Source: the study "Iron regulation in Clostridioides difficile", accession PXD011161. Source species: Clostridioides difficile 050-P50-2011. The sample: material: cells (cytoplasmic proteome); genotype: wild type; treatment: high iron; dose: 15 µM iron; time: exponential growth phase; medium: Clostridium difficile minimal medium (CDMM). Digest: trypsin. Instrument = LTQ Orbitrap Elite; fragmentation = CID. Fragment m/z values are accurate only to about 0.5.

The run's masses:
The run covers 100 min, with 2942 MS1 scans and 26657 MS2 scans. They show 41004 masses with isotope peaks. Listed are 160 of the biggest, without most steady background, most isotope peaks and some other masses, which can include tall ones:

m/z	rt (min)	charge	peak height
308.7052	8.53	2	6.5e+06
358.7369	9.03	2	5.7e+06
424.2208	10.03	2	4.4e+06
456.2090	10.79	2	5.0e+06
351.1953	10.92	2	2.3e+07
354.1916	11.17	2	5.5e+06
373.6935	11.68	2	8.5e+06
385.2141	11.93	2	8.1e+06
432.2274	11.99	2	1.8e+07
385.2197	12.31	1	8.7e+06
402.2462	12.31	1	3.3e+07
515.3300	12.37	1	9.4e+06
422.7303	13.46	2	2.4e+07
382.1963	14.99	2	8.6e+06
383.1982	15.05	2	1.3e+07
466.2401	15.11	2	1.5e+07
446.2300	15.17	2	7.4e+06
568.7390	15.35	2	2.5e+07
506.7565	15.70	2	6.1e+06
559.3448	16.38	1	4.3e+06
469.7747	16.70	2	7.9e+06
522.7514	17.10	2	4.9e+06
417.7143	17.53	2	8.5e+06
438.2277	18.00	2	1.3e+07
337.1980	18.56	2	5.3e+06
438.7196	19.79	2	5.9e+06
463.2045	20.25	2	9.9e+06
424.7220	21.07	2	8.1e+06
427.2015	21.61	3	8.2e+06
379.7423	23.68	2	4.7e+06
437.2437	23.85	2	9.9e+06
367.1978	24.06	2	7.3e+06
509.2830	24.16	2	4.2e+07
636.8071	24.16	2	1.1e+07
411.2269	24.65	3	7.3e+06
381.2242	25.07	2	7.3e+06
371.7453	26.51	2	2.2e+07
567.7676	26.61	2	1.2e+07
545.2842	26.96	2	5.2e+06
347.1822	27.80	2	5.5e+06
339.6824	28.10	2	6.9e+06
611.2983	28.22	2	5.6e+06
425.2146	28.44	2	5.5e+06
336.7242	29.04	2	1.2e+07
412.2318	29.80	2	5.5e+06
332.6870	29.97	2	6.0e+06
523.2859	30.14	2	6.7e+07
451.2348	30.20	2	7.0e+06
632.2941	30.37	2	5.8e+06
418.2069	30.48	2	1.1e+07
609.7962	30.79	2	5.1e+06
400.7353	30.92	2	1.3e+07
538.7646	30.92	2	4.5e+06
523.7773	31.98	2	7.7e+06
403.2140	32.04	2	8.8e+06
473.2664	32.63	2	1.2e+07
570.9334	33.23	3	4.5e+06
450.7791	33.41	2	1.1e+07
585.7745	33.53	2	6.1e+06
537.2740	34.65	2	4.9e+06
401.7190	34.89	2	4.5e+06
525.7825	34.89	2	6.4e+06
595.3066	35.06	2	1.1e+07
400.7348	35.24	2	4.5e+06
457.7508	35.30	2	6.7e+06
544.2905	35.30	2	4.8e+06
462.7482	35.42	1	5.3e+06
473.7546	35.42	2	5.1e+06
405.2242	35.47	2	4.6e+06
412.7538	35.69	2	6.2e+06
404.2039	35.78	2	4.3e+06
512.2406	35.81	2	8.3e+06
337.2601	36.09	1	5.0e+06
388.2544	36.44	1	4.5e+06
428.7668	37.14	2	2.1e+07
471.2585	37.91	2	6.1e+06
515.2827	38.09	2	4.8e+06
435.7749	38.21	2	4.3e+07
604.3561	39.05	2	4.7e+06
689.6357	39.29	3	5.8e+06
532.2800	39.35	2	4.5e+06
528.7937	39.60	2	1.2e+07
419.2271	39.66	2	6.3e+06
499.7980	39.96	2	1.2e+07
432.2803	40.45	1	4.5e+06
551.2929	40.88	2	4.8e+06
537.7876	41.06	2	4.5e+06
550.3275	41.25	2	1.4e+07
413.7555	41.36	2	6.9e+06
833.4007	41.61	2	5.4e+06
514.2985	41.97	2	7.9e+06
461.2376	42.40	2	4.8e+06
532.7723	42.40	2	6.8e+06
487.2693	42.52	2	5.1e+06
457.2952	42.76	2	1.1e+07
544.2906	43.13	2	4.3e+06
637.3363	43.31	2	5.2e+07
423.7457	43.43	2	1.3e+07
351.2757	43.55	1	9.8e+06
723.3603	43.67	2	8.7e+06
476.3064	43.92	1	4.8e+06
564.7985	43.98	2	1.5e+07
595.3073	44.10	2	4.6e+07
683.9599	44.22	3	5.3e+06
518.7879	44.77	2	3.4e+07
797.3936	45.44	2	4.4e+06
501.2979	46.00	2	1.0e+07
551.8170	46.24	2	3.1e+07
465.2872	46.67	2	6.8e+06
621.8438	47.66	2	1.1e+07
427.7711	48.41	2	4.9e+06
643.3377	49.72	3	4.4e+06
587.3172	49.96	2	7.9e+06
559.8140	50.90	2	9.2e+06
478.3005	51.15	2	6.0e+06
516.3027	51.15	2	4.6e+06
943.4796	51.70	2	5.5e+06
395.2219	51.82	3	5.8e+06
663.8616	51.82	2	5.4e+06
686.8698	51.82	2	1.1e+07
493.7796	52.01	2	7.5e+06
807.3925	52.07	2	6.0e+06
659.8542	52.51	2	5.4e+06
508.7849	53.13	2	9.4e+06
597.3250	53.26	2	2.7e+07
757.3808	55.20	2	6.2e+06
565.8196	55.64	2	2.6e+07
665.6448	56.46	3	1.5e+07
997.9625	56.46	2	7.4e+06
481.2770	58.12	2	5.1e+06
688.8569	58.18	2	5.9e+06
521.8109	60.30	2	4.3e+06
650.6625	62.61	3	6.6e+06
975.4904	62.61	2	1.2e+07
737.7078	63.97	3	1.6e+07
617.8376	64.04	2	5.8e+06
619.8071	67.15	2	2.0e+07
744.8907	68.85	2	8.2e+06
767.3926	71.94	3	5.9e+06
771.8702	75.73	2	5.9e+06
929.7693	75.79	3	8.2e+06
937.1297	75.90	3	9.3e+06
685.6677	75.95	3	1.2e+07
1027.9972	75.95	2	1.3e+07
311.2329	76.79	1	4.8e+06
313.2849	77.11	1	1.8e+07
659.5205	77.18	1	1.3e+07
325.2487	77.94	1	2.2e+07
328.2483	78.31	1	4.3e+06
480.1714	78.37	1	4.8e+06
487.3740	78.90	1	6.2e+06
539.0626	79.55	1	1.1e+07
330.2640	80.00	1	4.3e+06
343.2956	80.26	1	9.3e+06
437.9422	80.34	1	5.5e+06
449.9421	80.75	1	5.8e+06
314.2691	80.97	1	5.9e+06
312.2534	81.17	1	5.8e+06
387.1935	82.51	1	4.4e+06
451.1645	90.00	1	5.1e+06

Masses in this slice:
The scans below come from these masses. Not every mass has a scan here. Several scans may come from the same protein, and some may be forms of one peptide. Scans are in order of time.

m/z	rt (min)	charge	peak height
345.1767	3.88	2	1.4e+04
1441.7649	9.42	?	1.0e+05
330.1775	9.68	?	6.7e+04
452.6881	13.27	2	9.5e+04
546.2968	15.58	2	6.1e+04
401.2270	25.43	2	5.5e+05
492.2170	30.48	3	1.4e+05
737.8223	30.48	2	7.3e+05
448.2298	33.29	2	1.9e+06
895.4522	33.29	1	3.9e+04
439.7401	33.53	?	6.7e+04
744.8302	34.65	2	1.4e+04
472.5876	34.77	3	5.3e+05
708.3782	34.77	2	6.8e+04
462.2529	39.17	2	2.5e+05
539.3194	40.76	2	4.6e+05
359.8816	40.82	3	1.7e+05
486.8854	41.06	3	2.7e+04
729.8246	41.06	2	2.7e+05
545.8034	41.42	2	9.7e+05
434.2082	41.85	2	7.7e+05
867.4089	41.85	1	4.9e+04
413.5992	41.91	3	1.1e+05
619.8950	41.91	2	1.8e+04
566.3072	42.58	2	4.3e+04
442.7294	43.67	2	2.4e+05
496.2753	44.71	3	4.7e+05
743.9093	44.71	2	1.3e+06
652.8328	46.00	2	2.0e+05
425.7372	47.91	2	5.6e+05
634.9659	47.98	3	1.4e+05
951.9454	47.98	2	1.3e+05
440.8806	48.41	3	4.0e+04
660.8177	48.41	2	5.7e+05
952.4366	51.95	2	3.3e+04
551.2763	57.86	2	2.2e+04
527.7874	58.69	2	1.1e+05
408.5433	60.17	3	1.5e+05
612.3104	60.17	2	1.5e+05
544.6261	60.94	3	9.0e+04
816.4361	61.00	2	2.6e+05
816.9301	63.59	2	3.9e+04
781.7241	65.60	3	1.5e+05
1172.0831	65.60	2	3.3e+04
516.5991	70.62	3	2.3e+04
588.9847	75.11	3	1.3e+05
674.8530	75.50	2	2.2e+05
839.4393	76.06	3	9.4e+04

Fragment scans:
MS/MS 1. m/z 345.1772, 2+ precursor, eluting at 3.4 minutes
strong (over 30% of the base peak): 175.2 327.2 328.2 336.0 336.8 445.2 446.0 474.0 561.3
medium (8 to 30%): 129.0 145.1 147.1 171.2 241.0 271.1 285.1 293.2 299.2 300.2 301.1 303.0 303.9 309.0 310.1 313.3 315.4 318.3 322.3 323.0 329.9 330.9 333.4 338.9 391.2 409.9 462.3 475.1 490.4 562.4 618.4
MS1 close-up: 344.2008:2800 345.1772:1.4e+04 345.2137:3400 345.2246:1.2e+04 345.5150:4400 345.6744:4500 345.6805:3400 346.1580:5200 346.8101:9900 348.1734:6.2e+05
Call: AGAVEDK
ID confidence: near certain
Other candidates: nothing close
Assignments: 129.0 b2; 147.1 y1; 299.2 b4; 336.0 precursor-H2O++; 391.2 y3; 490.4 y4; 561.3 y5; 562.4 y5 iso1; 618.4 y6

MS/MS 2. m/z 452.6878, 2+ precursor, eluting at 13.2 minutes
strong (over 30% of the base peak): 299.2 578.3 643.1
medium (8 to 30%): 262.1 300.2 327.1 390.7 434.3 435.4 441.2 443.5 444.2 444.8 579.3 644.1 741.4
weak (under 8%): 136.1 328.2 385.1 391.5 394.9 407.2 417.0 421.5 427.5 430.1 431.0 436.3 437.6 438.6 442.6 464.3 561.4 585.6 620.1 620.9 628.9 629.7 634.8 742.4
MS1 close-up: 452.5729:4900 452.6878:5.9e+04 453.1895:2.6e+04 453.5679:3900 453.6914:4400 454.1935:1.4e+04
Call: YYNSDDK
ID confidence: very likely
Other candidates: nothing close
Assignments: 262.1 y2; 299.2 a2; 327.1 b2; 441.2 b3; 443.5 precursor-H2O++; 464.3 y4; 578.3 y5; 579.3 y5 iso1; 643.1 b5; 644.1 b5 iso1; 741.4 y6; 742.4 y6 iso1

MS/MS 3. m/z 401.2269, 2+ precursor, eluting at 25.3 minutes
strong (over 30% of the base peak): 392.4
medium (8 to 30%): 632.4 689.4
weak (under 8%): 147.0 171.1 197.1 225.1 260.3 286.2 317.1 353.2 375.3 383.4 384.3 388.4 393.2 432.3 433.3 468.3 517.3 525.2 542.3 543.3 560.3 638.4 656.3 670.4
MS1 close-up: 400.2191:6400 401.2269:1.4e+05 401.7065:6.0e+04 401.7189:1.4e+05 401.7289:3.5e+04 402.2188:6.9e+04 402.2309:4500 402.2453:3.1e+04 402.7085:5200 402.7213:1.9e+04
Call: QLQDGLK
ID confidence: likely
Other candidates: QIQDGIK - long shot
Assignments, assuming the first: 147.0 y1; 260.3 y2; 317.1 y3; 353.2 b3-NH3; 392.4 precursor-H2O++; 432.3 y4; 433.3 y4 iso1; 525.2 b5-NH3; 543.3 y5-NH3; 560.3 y5; 638.4 b6-NH3

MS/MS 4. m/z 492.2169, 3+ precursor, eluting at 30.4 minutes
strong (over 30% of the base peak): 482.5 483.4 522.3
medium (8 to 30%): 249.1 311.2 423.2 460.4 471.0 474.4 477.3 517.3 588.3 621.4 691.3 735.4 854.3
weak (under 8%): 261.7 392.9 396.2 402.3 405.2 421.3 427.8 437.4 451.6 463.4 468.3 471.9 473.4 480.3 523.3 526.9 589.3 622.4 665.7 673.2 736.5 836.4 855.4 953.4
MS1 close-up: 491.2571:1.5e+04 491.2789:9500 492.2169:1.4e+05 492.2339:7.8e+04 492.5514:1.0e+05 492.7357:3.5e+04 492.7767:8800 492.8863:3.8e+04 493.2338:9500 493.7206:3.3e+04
Call: SGGSEDTGYVVEM(ox)K
ID confidence: near certain
Other candidates: nothing close
Assignments: 261.7 y4++; 311.2 y5++; 392.9 y6++; 405.2 y3-H2O; 421.3 y7++; 423.2 y3; 427.8 b9++; 468.3 b10-H2O++; 477.3 b10++; 522.3 y4; 523.3 y4 iso1; 526.9 b11++; 621.4 y5; 622.4 y5 iso1; 665.7 y12++; 673.2 b8-H2O; 691.3 b8; 836.4 b9-H2O; 854.3 b9; 855.4 b9 iso1; 953.4 b10

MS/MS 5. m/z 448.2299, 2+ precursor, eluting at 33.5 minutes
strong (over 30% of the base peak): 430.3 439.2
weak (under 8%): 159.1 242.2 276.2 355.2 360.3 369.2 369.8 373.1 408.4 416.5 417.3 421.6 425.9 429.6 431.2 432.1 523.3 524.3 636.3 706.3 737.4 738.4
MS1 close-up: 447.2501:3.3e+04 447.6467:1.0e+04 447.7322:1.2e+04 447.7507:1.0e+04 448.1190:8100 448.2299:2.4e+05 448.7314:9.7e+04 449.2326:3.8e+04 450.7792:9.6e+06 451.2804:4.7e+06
Call: GTTIDFNK
ID confidence: near certain
Other candidates: nothing close
Assignments: 360.3 y6-H2O++; 369.2 y6++; 439.2 precursor-H2O++; 523.3 y4; 524.3 y4 iso1; 636.3 y5; 737.4 y6; 738.4 y6 iso1

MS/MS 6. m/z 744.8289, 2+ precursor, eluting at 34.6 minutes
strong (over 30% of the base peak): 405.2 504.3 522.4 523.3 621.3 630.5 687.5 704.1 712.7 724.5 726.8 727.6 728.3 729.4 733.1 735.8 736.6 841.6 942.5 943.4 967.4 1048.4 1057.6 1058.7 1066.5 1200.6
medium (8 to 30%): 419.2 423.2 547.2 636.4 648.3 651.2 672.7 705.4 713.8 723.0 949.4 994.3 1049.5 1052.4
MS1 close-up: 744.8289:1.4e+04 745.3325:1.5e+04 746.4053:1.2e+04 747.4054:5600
Relative to scan 4, the neutral mass is about 14.01 Da heavier. Shared peaks include scan 4's y3, y4 and y5. Shifted by that mass: that scan's b8 to 705.4, b10 to 967.4.
Call: SGGSE(me)DTGYVVEM(ox)K
ID confidence: very likely
Other candidates: nothing close
Assignments: 423.2 y3; 522.4 y4; 523.3 y4 iso1; 547.2 b6; 621.3 y5; 648.3 b7; 705.4 b8; 735.8 precursor-H2O++; 841.6 y7; 942.5 y8; 949.4 b10-H2O; 967.4 b10; 1057.6 y9; 1058.7 y9 iso1; 1066.5 b11; 1200.6 y10

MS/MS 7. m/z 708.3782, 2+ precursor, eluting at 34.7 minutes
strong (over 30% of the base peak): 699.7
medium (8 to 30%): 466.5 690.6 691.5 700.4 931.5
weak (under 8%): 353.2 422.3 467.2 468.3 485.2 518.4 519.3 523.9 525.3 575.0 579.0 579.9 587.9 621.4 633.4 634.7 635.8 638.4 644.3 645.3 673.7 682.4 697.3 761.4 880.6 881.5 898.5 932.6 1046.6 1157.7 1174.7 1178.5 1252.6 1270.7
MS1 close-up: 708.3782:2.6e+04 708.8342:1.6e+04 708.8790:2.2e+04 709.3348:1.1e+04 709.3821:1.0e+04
Call: QLQDGLKDNSIGK
ID confidence: near certain
Other candidates: nothing close
Assignments: 353.2 b3-NH3; 466.5 y9++; 467.2 b4-H2O; 485.2 b4; 518.4 y5; 519.3 y5 iso1; 523.9 y10++; 525.3 b5-NH3; 587.9 y11++; 633.4 y6; 638.4 b6-NH3; 644.3 y12++; 699.7 precursor-H2O++; 700.4 precursor-NH3++; 761.4 y7; 880.6 b8-H2O; 881.5 b8-NH3; 898.5 b8; 931.5 y9; 932.6 y9 iso1; 1046.6 y10; 1157.7 y11-NH3; 1252.6 b12-NH3; 1270.7 y12-NH3

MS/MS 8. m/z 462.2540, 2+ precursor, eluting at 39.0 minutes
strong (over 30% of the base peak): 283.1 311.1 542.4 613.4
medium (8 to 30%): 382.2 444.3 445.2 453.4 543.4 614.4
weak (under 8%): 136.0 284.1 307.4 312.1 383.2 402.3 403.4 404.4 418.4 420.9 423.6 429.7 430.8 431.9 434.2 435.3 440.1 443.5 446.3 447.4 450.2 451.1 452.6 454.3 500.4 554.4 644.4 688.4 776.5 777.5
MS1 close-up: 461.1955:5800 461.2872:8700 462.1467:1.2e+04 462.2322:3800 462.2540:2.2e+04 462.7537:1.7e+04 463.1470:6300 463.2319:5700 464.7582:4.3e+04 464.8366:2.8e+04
Call: FYAPANIK
ID confidence: very likely
Other candidates: nothing close
Assignments: 136.0 imm. Y; 283.1 a2; 311.1 b2; 382.2 b3; 383.2 b3 iso1; 445.2 y4; 446.3 y4 iso1; 453.4 precursor-H2O++; 542.4 y5; 543.4 y5 iso1; 613.4 y6; 614.4 y6 iso1; 776.5 y7

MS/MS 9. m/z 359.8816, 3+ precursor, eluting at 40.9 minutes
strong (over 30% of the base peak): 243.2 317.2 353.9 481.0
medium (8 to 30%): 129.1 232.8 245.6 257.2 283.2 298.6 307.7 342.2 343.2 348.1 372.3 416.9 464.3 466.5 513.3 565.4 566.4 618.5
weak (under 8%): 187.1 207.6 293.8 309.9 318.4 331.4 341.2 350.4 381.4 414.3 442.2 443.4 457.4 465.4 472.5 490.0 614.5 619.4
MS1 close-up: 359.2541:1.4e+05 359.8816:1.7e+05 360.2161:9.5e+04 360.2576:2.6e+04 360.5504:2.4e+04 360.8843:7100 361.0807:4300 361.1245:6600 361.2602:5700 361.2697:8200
Call: VKDVATFGLK
ID confidence: near certain
Other candidates: nothing close
Assignments: 129.1 y1-H2O; 232.8 y4++; 257.2 b5++; 283.2 y5++; 298.6 b6-H2O++; 307.7 b6++; 317.2 y3; 353.9 precursor-H2O+++; 372.3 b7-H2O++; 381.4 b7++; 414.3 a4; 416.9 y8-H2O++; 442.2 b4; 464.3 y4; 465.4 y4 iso1; 466.5 b9++; 481.0 y9-H2O++; 490.0 y9++; 513.3 b5; 565.4 y5; 566.4 y5 iso1; 614.5 b6

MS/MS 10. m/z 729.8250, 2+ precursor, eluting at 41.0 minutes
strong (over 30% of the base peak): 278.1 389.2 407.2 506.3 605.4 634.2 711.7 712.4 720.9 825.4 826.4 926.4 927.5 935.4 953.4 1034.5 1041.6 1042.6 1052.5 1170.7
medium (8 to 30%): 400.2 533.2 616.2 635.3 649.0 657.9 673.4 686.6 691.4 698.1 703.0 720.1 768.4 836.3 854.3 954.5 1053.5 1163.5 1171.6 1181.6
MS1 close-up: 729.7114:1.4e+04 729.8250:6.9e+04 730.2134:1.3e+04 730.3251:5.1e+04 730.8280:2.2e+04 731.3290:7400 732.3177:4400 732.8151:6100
Against scan 4, this peptide measures about 15.99 Da lighter. Recurring here: scan 4's b9 and b10. Moved by the same mass, divided by the ion's charge: that scan's y3 to 407.2, y4 to 506.3, y5 to 605.4, y12++ to 657.9.
Call: SGGSEDTGYVVEMK
ID confidence: near certain
Other candidates: nothing close
Assignments: 278.1 y2; 400.2 b5-H2O; 407.2 y3; 506.3 y4; 533.2 b6; 605.4 y5; 616.2 b7-H2O; 634.2 b7; 635.3 b7 iso1; 649.0 y12-H2O++; 657.9 y12++; 673.4 b8-H2O; 686.6 y13++; 720.9 precursor-H2O++; 768.4 y6; 825.4 y7; 826.4 y7 iso1; 836.3 b9-H2O; 854.3 b9; 926.4 y8; 927.5 y8 iso1; 935.4 b10-H2O; 953.4 b10; 954.5 b10 iso1; 1041.6 y9; 1042.6 y9 iso1; 1052.5 b11; 1053.5 b11 iso1; 1163.5 b12-H2O; 1170.7 y10; 1171.6 y10 iso1; 1181.6 b12

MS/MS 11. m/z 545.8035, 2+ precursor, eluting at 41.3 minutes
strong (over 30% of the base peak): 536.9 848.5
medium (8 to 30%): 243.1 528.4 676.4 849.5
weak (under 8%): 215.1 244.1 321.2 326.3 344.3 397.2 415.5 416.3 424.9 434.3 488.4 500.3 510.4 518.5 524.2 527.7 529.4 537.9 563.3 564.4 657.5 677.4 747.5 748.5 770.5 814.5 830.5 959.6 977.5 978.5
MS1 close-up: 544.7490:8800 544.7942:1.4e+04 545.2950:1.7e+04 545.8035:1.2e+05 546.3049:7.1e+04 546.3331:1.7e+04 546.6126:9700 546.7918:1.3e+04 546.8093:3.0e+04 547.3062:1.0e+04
Call: IETAIELSSK
ID confidence: near certain
Other candidates: nothing close
Assignments: 215.1 a2; 243.1 b2; 321.2 y3; 344.3 b3; 397.2 b4-H2O; 416.3 y4-H2O; 434.3 y4; 510.4 b5-H2O; 528.4 b5; 529.4 b5 iso1; 536.9 precursor-H2O++; 563.3 y5; 564.4 y5 iso1; 676.4 y6; 677.4 y6 iso1; 747.5 y7; 748.5 y7 iso1; 770.5 b7; 848.5 y8; 849.5 y8 iso1; 959.6 y9-H2O; 977.5 y9; 978.5 y9 iso1

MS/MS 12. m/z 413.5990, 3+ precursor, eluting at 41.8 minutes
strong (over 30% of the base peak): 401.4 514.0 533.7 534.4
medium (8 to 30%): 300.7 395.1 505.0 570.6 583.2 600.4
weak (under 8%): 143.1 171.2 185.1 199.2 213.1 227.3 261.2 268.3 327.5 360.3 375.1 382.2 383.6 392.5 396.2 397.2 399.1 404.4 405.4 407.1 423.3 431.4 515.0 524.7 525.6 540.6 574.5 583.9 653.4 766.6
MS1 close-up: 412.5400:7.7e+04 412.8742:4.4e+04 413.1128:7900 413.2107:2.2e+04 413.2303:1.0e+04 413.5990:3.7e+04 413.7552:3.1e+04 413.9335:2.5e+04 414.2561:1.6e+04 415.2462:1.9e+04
Call: VLNKPLTIVGGK
ID confidence: near certain
Other candidates: nothing close
Assignments: 185.1 a2; 213.1 b2; 261.2 y3; 360.3 y4; 505.0 y10-H2O++; 514.0 y10++; 534.4 b5-H2O; 570.6 y11++; 574.5 y6; 766.6 b7

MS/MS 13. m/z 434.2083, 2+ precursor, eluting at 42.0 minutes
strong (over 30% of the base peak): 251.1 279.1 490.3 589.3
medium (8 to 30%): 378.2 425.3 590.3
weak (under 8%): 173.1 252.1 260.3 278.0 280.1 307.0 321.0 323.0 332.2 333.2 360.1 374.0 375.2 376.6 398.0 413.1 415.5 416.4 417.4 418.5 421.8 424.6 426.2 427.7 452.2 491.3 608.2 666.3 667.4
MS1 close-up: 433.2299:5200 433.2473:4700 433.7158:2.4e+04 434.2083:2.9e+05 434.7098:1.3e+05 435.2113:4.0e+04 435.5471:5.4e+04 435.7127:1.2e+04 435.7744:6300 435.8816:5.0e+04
Call: DYVDDLK
ID confidence: near certain
Other candidates: nothing close
Assignments: 251.1 a2; 260.3 y2; 279.1 b2; 360.1 b3-H2O; 375.2 y3; 376.6 y6++; 378.2 b3; 425.3 precursor-H2O++; 490.3 y4; 491.3 y4 iso1; 589.3 y5; 590.3 y5 iso1; 608.2 b5

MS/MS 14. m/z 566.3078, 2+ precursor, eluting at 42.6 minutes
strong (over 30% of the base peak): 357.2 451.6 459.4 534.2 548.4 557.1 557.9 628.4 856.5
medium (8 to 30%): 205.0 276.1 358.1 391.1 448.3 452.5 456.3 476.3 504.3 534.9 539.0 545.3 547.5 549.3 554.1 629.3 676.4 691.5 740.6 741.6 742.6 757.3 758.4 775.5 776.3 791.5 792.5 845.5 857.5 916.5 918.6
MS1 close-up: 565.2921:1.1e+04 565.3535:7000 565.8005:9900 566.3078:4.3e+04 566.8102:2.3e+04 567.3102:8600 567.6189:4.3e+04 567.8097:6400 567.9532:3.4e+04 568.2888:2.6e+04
Call: M(ox)GADIATVPLK
ID confidence: near certain
Other candidates: nothing close
Assignments: 205.0 b2; 276.1 b3; 357.2 y3; 358.1 y3 iso1; 391.1 b4; 456.3 y4; 504.3 b5; 628.4 y6; 629.3 y6 iso1; 676.4 b7; 741.6 y7; 742.6 y7 iso1; 757.3 b8-H2O; 775.5 b8; 776.3 b8 iso1; 856.5 y8; 857.5 y8 iso1

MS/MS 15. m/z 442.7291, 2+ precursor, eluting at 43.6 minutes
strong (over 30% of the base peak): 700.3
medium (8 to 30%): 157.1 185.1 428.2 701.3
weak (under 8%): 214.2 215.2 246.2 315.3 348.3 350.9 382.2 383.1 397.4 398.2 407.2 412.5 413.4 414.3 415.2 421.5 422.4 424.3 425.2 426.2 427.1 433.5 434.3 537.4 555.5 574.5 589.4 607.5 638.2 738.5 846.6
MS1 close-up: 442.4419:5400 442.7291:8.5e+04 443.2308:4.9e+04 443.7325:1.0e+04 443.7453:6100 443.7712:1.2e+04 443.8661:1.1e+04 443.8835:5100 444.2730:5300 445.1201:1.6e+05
Call: AIYDAGFK
ID confidence: near certain
Other candidates: nothing close
Assignments: 157.1 a2; 185.1 b2; 348.3 b3; 350.9 y6++; 407.2 y7++; 422.4 y4; 537.4 y5; 700.3 y6; 701.3 y6 iso1

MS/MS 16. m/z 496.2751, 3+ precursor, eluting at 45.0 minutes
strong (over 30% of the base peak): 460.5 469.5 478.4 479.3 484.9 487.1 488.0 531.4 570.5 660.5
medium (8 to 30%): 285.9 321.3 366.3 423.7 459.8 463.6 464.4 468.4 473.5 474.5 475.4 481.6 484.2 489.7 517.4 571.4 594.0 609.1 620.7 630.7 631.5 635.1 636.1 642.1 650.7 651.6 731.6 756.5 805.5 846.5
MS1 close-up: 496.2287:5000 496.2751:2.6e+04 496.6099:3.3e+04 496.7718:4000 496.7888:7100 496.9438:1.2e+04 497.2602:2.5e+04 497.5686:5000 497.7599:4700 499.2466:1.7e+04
Call: IITNQADAEAIVTK
ID confidence: near certain
Other candidates: nothing close
Assignments: 366.3 y7++; 423.7 y8++; 460.5 y4; 531.4 y5; 570.5 b5; 571.4 b5 iso1; 620.7 b12++; 660.5 y6; 731.6 y7; 756.5 b7; 846.5 y8

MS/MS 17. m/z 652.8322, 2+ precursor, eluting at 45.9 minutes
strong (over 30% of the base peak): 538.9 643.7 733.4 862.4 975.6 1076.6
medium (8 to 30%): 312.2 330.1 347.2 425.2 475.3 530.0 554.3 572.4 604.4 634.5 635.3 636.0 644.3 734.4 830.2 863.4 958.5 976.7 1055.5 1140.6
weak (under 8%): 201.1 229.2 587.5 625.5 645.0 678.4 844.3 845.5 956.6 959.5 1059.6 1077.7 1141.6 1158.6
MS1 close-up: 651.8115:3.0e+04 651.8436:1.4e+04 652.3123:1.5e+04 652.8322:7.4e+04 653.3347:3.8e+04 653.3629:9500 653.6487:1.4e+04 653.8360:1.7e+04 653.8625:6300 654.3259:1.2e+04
Call: DLTLEEEQSIK
ID confidence: near certain
Other candidates: nothing close
Assignments: 201.1 a2; 229.2 b2; 312.2 b3-H2O; 330.1 b3; 347.2 y3; 425.2 b4-H2O; 475.3 y4; 530.0 y9-H2O++; 538.9 y9++; 554.3 b5-H2O; 572.4 b5; 604.4 y5; 643.7 precursor-H2O++; 733.4 y6; 734.4 y6 iso1; 830.2 b7; 844.3 y7-H2O; 845.5 y7-NH3; 862.4 y7; 863.4 y7 iso1; 958.5 b8; 959.5 b8 iso1; 975.6 y8; 976.7 y8 iso1; 1059.6 y9-NH3; 1076.6 y9; 1077.7 y9 iso1; 1140.6 b10-H2O; 1158.6 b10

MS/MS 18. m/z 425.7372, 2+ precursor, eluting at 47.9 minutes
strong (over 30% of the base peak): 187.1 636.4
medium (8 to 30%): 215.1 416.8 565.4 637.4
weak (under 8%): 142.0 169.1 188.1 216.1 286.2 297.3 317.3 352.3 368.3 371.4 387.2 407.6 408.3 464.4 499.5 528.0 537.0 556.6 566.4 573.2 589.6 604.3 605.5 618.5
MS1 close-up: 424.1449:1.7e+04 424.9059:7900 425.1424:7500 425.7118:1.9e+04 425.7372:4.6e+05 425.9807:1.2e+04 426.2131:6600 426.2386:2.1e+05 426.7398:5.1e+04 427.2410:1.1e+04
Against scan 9, the neutral mass is about 227.16 Da lighter. Shared peaks include scan 9's y4 and y5. Moved by the same mass: scan 9's b4 to 215.1 (b2 here), b5 to 286.2 (b3 here).
Call: DVATFGLK
ID confidence: near certain
Other candidates: nothing close
Assignments: 187.1 a2; 215.1 b2; 286.2 b3; 416.8 precursor-H2O++; 464.4 y4; 565.4 y5; 566.4 y5 iso1; 618.5 y6-H2O; 636.4 y6; 637.4 y6 iso1

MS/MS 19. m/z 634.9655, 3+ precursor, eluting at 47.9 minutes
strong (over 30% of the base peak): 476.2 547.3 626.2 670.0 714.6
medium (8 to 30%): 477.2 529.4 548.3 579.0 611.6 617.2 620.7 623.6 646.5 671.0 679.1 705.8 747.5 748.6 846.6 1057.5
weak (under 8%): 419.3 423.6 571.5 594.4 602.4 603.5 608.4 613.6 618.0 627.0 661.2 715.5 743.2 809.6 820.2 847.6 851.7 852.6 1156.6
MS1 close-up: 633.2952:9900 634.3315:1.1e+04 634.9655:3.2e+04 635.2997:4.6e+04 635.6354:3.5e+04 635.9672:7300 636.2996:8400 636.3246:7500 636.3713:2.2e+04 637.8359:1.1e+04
Call: TYNNTYSNVVTVAGEDR
ID confidence: near certain
Other candidates: nothing close
Assignments: 419.3 y3; 476.2 y4; 477.2 y4 iso1; 529.4 b9++ or y5-H2O; 547.3 y5; 548.3 y5 iso1; 579.0 b10++; 594.4 b5; 620.7 b11-H2O++; 646.5 y6; 670.0 b12-H2O++; 679.1 b12++; 705.8 y13++ or b13-H2O++; 714.6 b13++; 743.2 b14++; 747.5 y7; 748.6 y7 iso1; 820.2 y15++; 846.6 y8; 847.6 y8 iso1; 1057.5 b9; 1156.6 b10

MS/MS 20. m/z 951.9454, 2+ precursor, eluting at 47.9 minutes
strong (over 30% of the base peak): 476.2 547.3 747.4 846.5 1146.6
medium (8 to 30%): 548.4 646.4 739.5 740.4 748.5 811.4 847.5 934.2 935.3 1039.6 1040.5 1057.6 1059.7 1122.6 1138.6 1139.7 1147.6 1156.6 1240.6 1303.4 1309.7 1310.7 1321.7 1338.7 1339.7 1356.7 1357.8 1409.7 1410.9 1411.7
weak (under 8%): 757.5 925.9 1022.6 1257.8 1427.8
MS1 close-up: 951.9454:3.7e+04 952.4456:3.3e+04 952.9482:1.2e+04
The same neutral mass as scan 19, in a different charge state and at about the same time. Shared peaks include that scan's b9, b10, y5, y6, y7 and y8.
Call: TYNNTYSNVVTVAGEDR
ID confidence: near certain
Other candidates: nothing close
Assignments: 476.2 y4 or b4-NH3; 547.3 y5; 548.4 y5 iso1; 646.4 y6; 739.5 b6-H2O; 740.4 b6-NH3; 747.4 y7; 748.5 y7 iso1; 757.5 b6; 846.5 y8; 847.5 y8 iso1; 1039.6 b9-H2O; 1040.5 b9-NH3; 1057.6 b9; 1059.7 y10; 1138.6 b10-H2O; 1146.6 y11; 1147.6 y11 iso1; 1156.6 b10; 1240.6 b11-NH3; 1257.8 b11; 1309.7 y12; 1310.7 y12 iso1; 1338.7 b12-H2O; 1356.7 b12; 1357.8 b12 iso1; 1409.7 b13-H2O; 1410.9 y13; 1411.7 y13 iso1; 1427.8 b13

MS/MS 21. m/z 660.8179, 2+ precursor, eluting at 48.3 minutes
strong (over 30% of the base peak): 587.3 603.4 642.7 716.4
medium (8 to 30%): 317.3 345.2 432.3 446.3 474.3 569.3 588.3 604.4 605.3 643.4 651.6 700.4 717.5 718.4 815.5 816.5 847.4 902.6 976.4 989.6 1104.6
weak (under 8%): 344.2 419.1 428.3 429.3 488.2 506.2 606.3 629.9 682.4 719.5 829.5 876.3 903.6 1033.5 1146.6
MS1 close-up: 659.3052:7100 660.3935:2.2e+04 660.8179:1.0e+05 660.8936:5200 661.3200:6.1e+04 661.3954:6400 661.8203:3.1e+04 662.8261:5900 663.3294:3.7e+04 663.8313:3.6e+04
Call: DTDSSVIEEGLR
ID confidence: near certain
Other candidates: nothing close
Assignments: 345.2 y3; 419.1 b4; 474.3 y4; 488.2 b5-H2O; 506.2 b5; 587.3 b6-H2O; 588.3 b6-H2O iso1; 603.4 y5; 604.4 y5 iso1; 605.3 b6; 606.3 b6 iso1; 700.4 b7-H2O; 716.4 y6; 717.5 y6 iso1; 815.5 y7; 816.5 y7 iso1; 829.5 b8-H2O; 847.4 b8; 902.6 y8; 903.6 y8 iso1; 976.4 b9; 989.6 y9; 1033.5 b10; 1104.6 y10; 1146.6 b11

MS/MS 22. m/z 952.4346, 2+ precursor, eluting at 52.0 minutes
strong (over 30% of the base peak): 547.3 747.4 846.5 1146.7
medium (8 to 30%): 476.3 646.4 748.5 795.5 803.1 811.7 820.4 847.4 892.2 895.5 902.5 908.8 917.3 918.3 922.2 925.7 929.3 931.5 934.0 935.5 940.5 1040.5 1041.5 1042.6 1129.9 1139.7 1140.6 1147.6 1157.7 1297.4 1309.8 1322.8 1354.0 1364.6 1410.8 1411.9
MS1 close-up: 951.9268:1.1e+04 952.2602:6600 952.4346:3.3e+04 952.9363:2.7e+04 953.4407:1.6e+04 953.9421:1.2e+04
Compared with scan 20, the neutral mass is about 0.98 Da heavier. Recurring here: that scan's y5, y6, y7, y8, y11, y12 and y13.
Call: TYNN(deam)TYSNVVTVAGEDR
ID confidence: toss-up
Other candidates: TYN(deam)NTYSNVVTVAGEDR - long shot
Assignments, assuming the first: 476.3 y4 or b4-H2O; 547.3 y5; 646.4 y6; 747.4 y7; 748.5 y7 iso1; 820.4 y15++; 846.5 y8; 847.4 y8 iso1; 931.5 a8; 1040.5 b9-H2O; 1139.7 b10-H2O; 1140.6 b10-H2O iso1; 1146.7 y11; 1147.6 y11 iso1; 1157.7 b10; 1309.8 y12; 1410.8 y13; 1411.9 y13 iso1

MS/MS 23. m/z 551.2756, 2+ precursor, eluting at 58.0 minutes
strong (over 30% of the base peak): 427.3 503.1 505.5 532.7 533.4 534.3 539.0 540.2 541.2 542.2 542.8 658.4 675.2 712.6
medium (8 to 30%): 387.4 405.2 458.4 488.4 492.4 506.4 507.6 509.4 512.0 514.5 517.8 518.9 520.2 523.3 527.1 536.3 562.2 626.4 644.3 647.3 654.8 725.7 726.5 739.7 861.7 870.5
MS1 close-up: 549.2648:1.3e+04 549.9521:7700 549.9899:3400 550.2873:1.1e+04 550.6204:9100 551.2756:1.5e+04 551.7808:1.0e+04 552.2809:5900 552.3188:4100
Call: ALLELGGADNE
ID confidence: toss-up
Other candidates: nothing close
Assignments: 427.3 b4; 540.2 b5; 542.2 precursor-H2O++; 562.2 y6; 675.2 y7

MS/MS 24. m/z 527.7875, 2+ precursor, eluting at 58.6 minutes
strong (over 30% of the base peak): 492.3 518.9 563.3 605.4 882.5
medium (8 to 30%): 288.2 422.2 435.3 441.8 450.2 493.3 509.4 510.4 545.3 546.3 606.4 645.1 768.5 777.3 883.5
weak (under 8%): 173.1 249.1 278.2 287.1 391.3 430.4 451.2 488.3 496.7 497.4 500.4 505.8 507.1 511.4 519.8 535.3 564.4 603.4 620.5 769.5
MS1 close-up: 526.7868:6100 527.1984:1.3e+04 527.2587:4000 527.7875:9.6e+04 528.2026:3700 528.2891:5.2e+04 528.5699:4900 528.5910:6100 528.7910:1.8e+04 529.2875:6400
Call: ATNYIGFLR
ID confidence: near certain
Other candidates: nothing close
Assignments: 173.1 b2; 287.1 b3; 288.2 y2; 422.2 a4; 435.3 y3; 441.8 y7++; 450.2 b4; 451.2 b4 iso1; 492.3 y4; 493.3 y4 iso1; 518.9 precursor-H2O++; 535.3 a5; 545.3 b5-H2O; 563.3 b5; 564.4 b5 iso1; 603.4 b6-NH3; 605.4 y5; 606.4 y5 iso1; 768.5 y6; 769.5 y6 iso1; 882.5 y7; 883.5 y7 iso1

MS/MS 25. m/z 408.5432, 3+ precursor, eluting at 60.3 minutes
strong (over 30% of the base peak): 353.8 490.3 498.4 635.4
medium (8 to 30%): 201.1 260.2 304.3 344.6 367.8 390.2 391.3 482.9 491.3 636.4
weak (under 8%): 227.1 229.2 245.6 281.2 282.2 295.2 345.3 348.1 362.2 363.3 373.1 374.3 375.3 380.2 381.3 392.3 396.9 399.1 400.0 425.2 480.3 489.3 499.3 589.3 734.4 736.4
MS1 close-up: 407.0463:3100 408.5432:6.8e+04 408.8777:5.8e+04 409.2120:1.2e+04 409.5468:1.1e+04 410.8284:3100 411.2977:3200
Relative to scan 13, the neutral mass is about 356.21 Da heavier. Shared peaks include scan 13's y2, y3, y4 and y5. Shifted by that mass: that scan's b2 to 635.4 (b5 here), b3 to 734.4 (b6 here).
Call: DLKDYVDDLK
ID confidence: near certain
Other candidates: nothing close
Assignments: 201.1 a2; 229.2 b2; 245.6 y4++; 260.2 y2; 295.2 y5++; 367.8 b6++ or y6-H2O++; 375.3 y3; 482.9 b8++; 490.3 y4; 491.3 y4 iso1; 498.4 y8++; 589.3 y5; 635.4 b5; 636.4 b5 iso1; 734.4 b6

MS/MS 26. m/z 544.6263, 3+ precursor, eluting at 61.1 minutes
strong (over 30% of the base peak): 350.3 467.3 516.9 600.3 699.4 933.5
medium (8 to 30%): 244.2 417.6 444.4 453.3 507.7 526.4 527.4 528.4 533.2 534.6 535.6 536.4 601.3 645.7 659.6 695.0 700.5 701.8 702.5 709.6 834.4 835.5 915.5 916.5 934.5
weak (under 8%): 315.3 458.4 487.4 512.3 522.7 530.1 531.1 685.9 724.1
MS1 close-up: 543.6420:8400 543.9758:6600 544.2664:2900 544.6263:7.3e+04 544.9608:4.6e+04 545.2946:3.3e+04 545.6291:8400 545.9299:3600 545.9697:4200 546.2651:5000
Call: ITVSFNDGVVGEVAPK
ID confidence: very likely
Other candidates: nothing close
Assignments: 244.2 y2; 315.3 y3; 350.3 y7++; 417.6 b8++; 458.4 b9-H2O++; 467.3 b9++; 507.7 b10-H2O++; 516.9 b10++; 526.4 y5-NH3; 600.3 y6; 601.3 y6 iso1; 659.6 b13++; 685.9 b14-H2O++; 695.0 b14++; 699.4 y7; 700.5 y7 iso1; 709.6 y14++; 834.4 b8; 835.5 b8 iso1; 915.5 b9-H2O; 916.5 b9-H2O iso1; 933.5 b9; 934.5 b9 iso1

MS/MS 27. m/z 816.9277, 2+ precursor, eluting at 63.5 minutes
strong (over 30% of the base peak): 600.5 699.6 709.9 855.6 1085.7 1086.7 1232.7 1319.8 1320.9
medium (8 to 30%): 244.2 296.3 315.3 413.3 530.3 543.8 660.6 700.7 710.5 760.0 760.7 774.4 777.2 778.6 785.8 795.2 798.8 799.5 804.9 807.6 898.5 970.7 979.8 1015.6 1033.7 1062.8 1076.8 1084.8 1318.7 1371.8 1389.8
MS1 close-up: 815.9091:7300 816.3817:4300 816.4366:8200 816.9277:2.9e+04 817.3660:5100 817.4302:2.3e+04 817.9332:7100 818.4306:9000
Compared with scan 26, this peptide measures about 0.98 Da heavier. Recurring here: scan 26's y2, y3, y6, y7 and y14++.
Call: ITVSFN(deam)DGVVGEVAPK
ID confidence: near certain
Other candidates: nothing close
Assignments: 244.2 y2; 296.3 b3-H2O; 315.3 y3; 530.3 b5-H2O; 600.5 y6; 660.6 y13++; 699.6 y7; 700.7 y7 iso1; 709.9 y14++; 760.7 y15++; 778.6 b7; 855.6 y9; 970.7 y10; 1015.6 b10-H2O; 1033.7 b10; 1085.7 y11; 1086.7 y11 iso1; 1232.7 y12; 1318.7 b13; 1319.8 y13; 1320.9 y13 iso1; 1371.8 b14-H2O; 1389.8 b14

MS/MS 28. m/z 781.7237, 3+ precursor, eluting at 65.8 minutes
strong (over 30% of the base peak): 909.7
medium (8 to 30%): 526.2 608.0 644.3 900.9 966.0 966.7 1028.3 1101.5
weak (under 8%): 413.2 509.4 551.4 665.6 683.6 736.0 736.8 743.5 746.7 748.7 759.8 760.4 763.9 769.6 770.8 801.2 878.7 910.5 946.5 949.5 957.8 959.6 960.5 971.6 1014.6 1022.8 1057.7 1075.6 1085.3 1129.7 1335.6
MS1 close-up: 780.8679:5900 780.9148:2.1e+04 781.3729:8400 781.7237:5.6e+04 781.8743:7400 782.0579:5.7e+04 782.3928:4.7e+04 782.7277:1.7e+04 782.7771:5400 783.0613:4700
Call: NANIIPIDYDPSASEVNQLNR
ID confidence: near certain
Other candidates: nothing close
Assignments: 413.2 b4; 509.4 b5-NH3; 526.2 b5; 608.0 y11++; 644.3 y5; 665.6 y12++; 743.5 y6; 801.2 b15++; 900.9 y16-NH3++ or y16-H2O++; 909.7 y16++; 959.6 y8; 960.5 y8 iso1; 966.0 y17++; 971.6 b18++; 1014.6 b9; 1022.8 y18++; 1028.3 b19++; 1085.3 b20++; 1101.5 a10; 1129.7 b10

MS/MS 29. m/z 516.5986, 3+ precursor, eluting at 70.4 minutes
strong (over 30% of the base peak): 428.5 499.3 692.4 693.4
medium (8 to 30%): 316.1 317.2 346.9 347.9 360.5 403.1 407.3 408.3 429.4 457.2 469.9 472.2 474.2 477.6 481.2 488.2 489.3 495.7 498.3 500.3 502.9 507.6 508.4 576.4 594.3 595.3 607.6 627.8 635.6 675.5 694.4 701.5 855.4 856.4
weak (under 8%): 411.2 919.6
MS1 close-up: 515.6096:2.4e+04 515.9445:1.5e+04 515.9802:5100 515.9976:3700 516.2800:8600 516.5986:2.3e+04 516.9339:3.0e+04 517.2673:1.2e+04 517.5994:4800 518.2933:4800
Call: LFM(ox)SVVYGDLLM(ox)K
ID confidence: near certain
Other candidates: nothing close
Assignments: 346.9 y6++; 407.3 y3; 408.3 b3; 428.5 y7++; 457.2 b8++; 576.4 b5-H2O; 594.3 b5; 627.8 b11++; 635.6 y5 or y11-H2O++; 692.4 y6; 693.4 b6; 694.4 b6 iso1; 701.5 b12++; 855.4 y7

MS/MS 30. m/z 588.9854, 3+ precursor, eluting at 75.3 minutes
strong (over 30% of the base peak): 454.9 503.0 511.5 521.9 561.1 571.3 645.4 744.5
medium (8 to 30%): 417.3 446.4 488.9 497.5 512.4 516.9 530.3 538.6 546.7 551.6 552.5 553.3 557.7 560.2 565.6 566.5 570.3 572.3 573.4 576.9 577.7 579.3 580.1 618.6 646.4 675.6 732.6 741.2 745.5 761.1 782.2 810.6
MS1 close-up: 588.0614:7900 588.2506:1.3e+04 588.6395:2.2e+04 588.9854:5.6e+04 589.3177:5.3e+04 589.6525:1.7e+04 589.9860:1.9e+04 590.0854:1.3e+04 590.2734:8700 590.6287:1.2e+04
Call: FHPIANNNLVDILER
ID confidence: near certain
Other candidates: nothing close
Assignments: 417.3 y3; 454.9 b8++; 511.5 b9++; 530.3 y4; 561.1 b10++; 618.6 b11++; 645.4 y5; 646.4 y5 iso1; 741.2 y13++; 744.5 y6; 745.5 y6 iso1

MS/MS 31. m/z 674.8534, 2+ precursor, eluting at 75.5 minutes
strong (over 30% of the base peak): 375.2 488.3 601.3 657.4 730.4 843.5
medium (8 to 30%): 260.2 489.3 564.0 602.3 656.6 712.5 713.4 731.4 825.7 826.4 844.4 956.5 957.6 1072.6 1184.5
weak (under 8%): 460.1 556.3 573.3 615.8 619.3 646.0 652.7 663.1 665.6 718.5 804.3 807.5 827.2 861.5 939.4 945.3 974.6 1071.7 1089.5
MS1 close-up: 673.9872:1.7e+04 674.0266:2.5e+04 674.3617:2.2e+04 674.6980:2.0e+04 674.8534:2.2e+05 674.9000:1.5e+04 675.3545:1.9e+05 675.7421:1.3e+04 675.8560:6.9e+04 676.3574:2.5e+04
Call: EFDNLEILDIK
ID confidence: near certain
Other candidates: nothing close
Assignments: 260.2 y2; 375.2 y3; 488.3 y4; 489.3 y4 iso1; 601.3 y5; 602.3 y5 iso1; 619.3 b5; 712.5 y6-H2O; 713.4 y6-NH3; 730.4 y6; 731.4 y6 iso1; 826.4 y7-NH3; 827.2 y7-NH3 iso1; 843.5 y7; 844.4 y7 iso1; 861.5 b7; 939.4 y8-H2O; 956.5 b8-H2O; 957.6 y8; 974.6 b8; 1072.6 y9; 1089.5 b9; 1184.5 b10-H2O

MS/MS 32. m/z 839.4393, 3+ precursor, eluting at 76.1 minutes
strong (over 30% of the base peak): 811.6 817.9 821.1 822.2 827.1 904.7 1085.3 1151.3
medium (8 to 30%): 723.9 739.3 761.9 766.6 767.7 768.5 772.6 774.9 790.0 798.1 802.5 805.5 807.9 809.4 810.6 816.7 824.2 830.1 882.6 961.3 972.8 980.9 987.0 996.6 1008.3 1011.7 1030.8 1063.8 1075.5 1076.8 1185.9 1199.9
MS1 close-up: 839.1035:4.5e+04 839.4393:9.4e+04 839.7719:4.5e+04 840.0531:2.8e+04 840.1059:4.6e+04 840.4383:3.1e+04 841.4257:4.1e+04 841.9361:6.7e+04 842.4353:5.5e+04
Call: DVPVIALSVNGIEDSGIM(ox)DNISLK isolated at M+1
ID confidence: toss-up
Other candidates: nothing close
Assignments: 811.6 y15++; 904.7 y17++; 961.3 y18++; 996.6 y19++; 1075.5 y10-H2O; 1085.3 b21++; 1151.3 y22++

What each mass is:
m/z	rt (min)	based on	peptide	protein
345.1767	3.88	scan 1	AGAVEDK	slpA
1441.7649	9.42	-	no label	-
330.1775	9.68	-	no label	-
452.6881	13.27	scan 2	YYNSDDK	slpA
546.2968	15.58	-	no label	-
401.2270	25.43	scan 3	QLQDGLK (I or L uncertain)	slpA
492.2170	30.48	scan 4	SGGSEDTGYVVEM(ox)K	slpA
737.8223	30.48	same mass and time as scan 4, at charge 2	SGGSEDTGYVVEM(ox)K	slpA
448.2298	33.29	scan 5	GTTIDFNK	slpA
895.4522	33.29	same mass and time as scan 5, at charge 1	GTTIDFNK	slpA
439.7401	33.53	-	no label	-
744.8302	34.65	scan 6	SGGSE(me)DTGYVVEM(ox)K	slpA
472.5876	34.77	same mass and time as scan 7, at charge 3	QLQDGLKDNSIGK	slpA
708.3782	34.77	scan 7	QLQDGLKDNSIGK	slpA
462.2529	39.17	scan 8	FYAPANIK	CoA enzyme activase (Q186X9)
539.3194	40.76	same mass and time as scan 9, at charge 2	VKDVATFGLK	slpA
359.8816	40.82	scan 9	VKDVATFGLK	slpA
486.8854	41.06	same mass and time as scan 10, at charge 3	SGGSEDTGYVVEMK	slpA
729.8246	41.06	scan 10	SGGSEDTGYVVEMK	slpA
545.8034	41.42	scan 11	IETAIELSSK	slpA
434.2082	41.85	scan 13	DYVDDLK	slpA
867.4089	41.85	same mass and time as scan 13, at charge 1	DYVDDLK	slpA
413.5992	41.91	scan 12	VLNKPLTIVGGK	Ethanolamine utilization protein EutH (A0A9P3TY28)
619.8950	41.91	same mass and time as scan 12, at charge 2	VLNKPLTIVGGK	Ethanolamine utilization protein EutH (A0A9P3TY28)
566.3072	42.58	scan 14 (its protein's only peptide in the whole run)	M(ox)GADIATVPLK	tal (rests on one peptide)
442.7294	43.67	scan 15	AIYDAGFK	CoA enzyme activase (Q186X9)
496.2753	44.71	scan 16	IITNQADAEAIVTK	slpA
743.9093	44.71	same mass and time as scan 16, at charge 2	IITNQADAEAIVTK	slpA
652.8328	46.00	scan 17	DLTLEEEQSIK	Ethanolamine utilization protein EutH (A0A9P3TY28)
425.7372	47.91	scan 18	DVATFGLK	slpA
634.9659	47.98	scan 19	TYNNTYSNVVTVAGEDR	slpA
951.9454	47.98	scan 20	TYNNTYSNVVTVAGEDR	slpA
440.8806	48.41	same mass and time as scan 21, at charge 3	DTDSSVIEEGLR	CoA enzyme activase (Q186X9)
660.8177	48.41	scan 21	DTDSSVIEEGLR	CoA enzyme activase (Q186X9)
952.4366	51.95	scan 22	TYNN(deam)TYSNVVTVAGEDR (site uncertain)	slpA
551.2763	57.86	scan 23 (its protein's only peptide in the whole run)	ALLELGGADNE (uncertain)	tkt3, if the peptide is right (rests on one peptide)
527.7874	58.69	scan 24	ATNYIGFLR	CoA enzyme activase (Q186X9)
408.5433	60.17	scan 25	DLKDYVDDLK	slpA
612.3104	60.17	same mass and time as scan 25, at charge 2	DLKDYVDDLK	slpA
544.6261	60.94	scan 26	ITVSFNDGVVGEVAPK	slpA
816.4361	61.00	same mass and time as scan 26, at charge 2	ITVSFNDGVVGEVAPK	slpA
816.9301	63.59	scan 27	ITVSFN(deam)DGVVGEVAPK	slpA
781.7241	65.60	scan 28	NANIIPIDYDPSASEVNQLNR	CoA enzyme activase (Q186X9)
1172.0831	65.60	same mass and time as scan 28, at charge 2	NANIIPIDYDPSASEVNQLNR	CoA enzyme activase (Q186X9)
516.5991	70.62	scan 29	LFM(ox)SVVYGDLLM(ox)K	CoA enzyme activase (Q186X9)
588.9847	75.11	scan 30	FHPIANNNLVDILER	CoA enzyme activase (Q186X9)
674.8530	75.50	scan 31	EFDNLEILDIK	CoA enzyme activase (Q186X9)
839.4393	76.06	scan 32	DVPVIALSVNGIEDSGIM(ox)DNISLK isolated at M+1 (uncertain)	CoA enzyme activase (Q186X9), if the peptide is right

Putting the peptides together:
- Scans 1, 2, 3, 4, 5, 6, 7, 9, 10, 11, 13, 16, 18, 19, 20, 22, 25, 26 and 27: 14 peptides of Precursor of the S-layer proteins (slpA, Q183M8). These scans cover residues 45-73, 117-130, 170-200, 226-233 and 368-411 of its 719 residues.
- Scans 8, 15, 21, 24, 28, 29, 30 and 31: 8 peptides of CoA enzyme activase (CD630_17690, Q186X9). These scans cover residues 1052-1063, 1107-1115, 1117-1124, 1153-1165, 1213-1223, 1237-1251, 1313-1320 and 1385-1405 of its 1417 residues. Scan 32 may belong here too.
- Scans 12 and 17: 2 peptides of Ethanolamine utilization protein EutH (KRQ00_001585, A0A9P3TY28). These scans cover residues 258-269 and 355-365 of its 371 residues.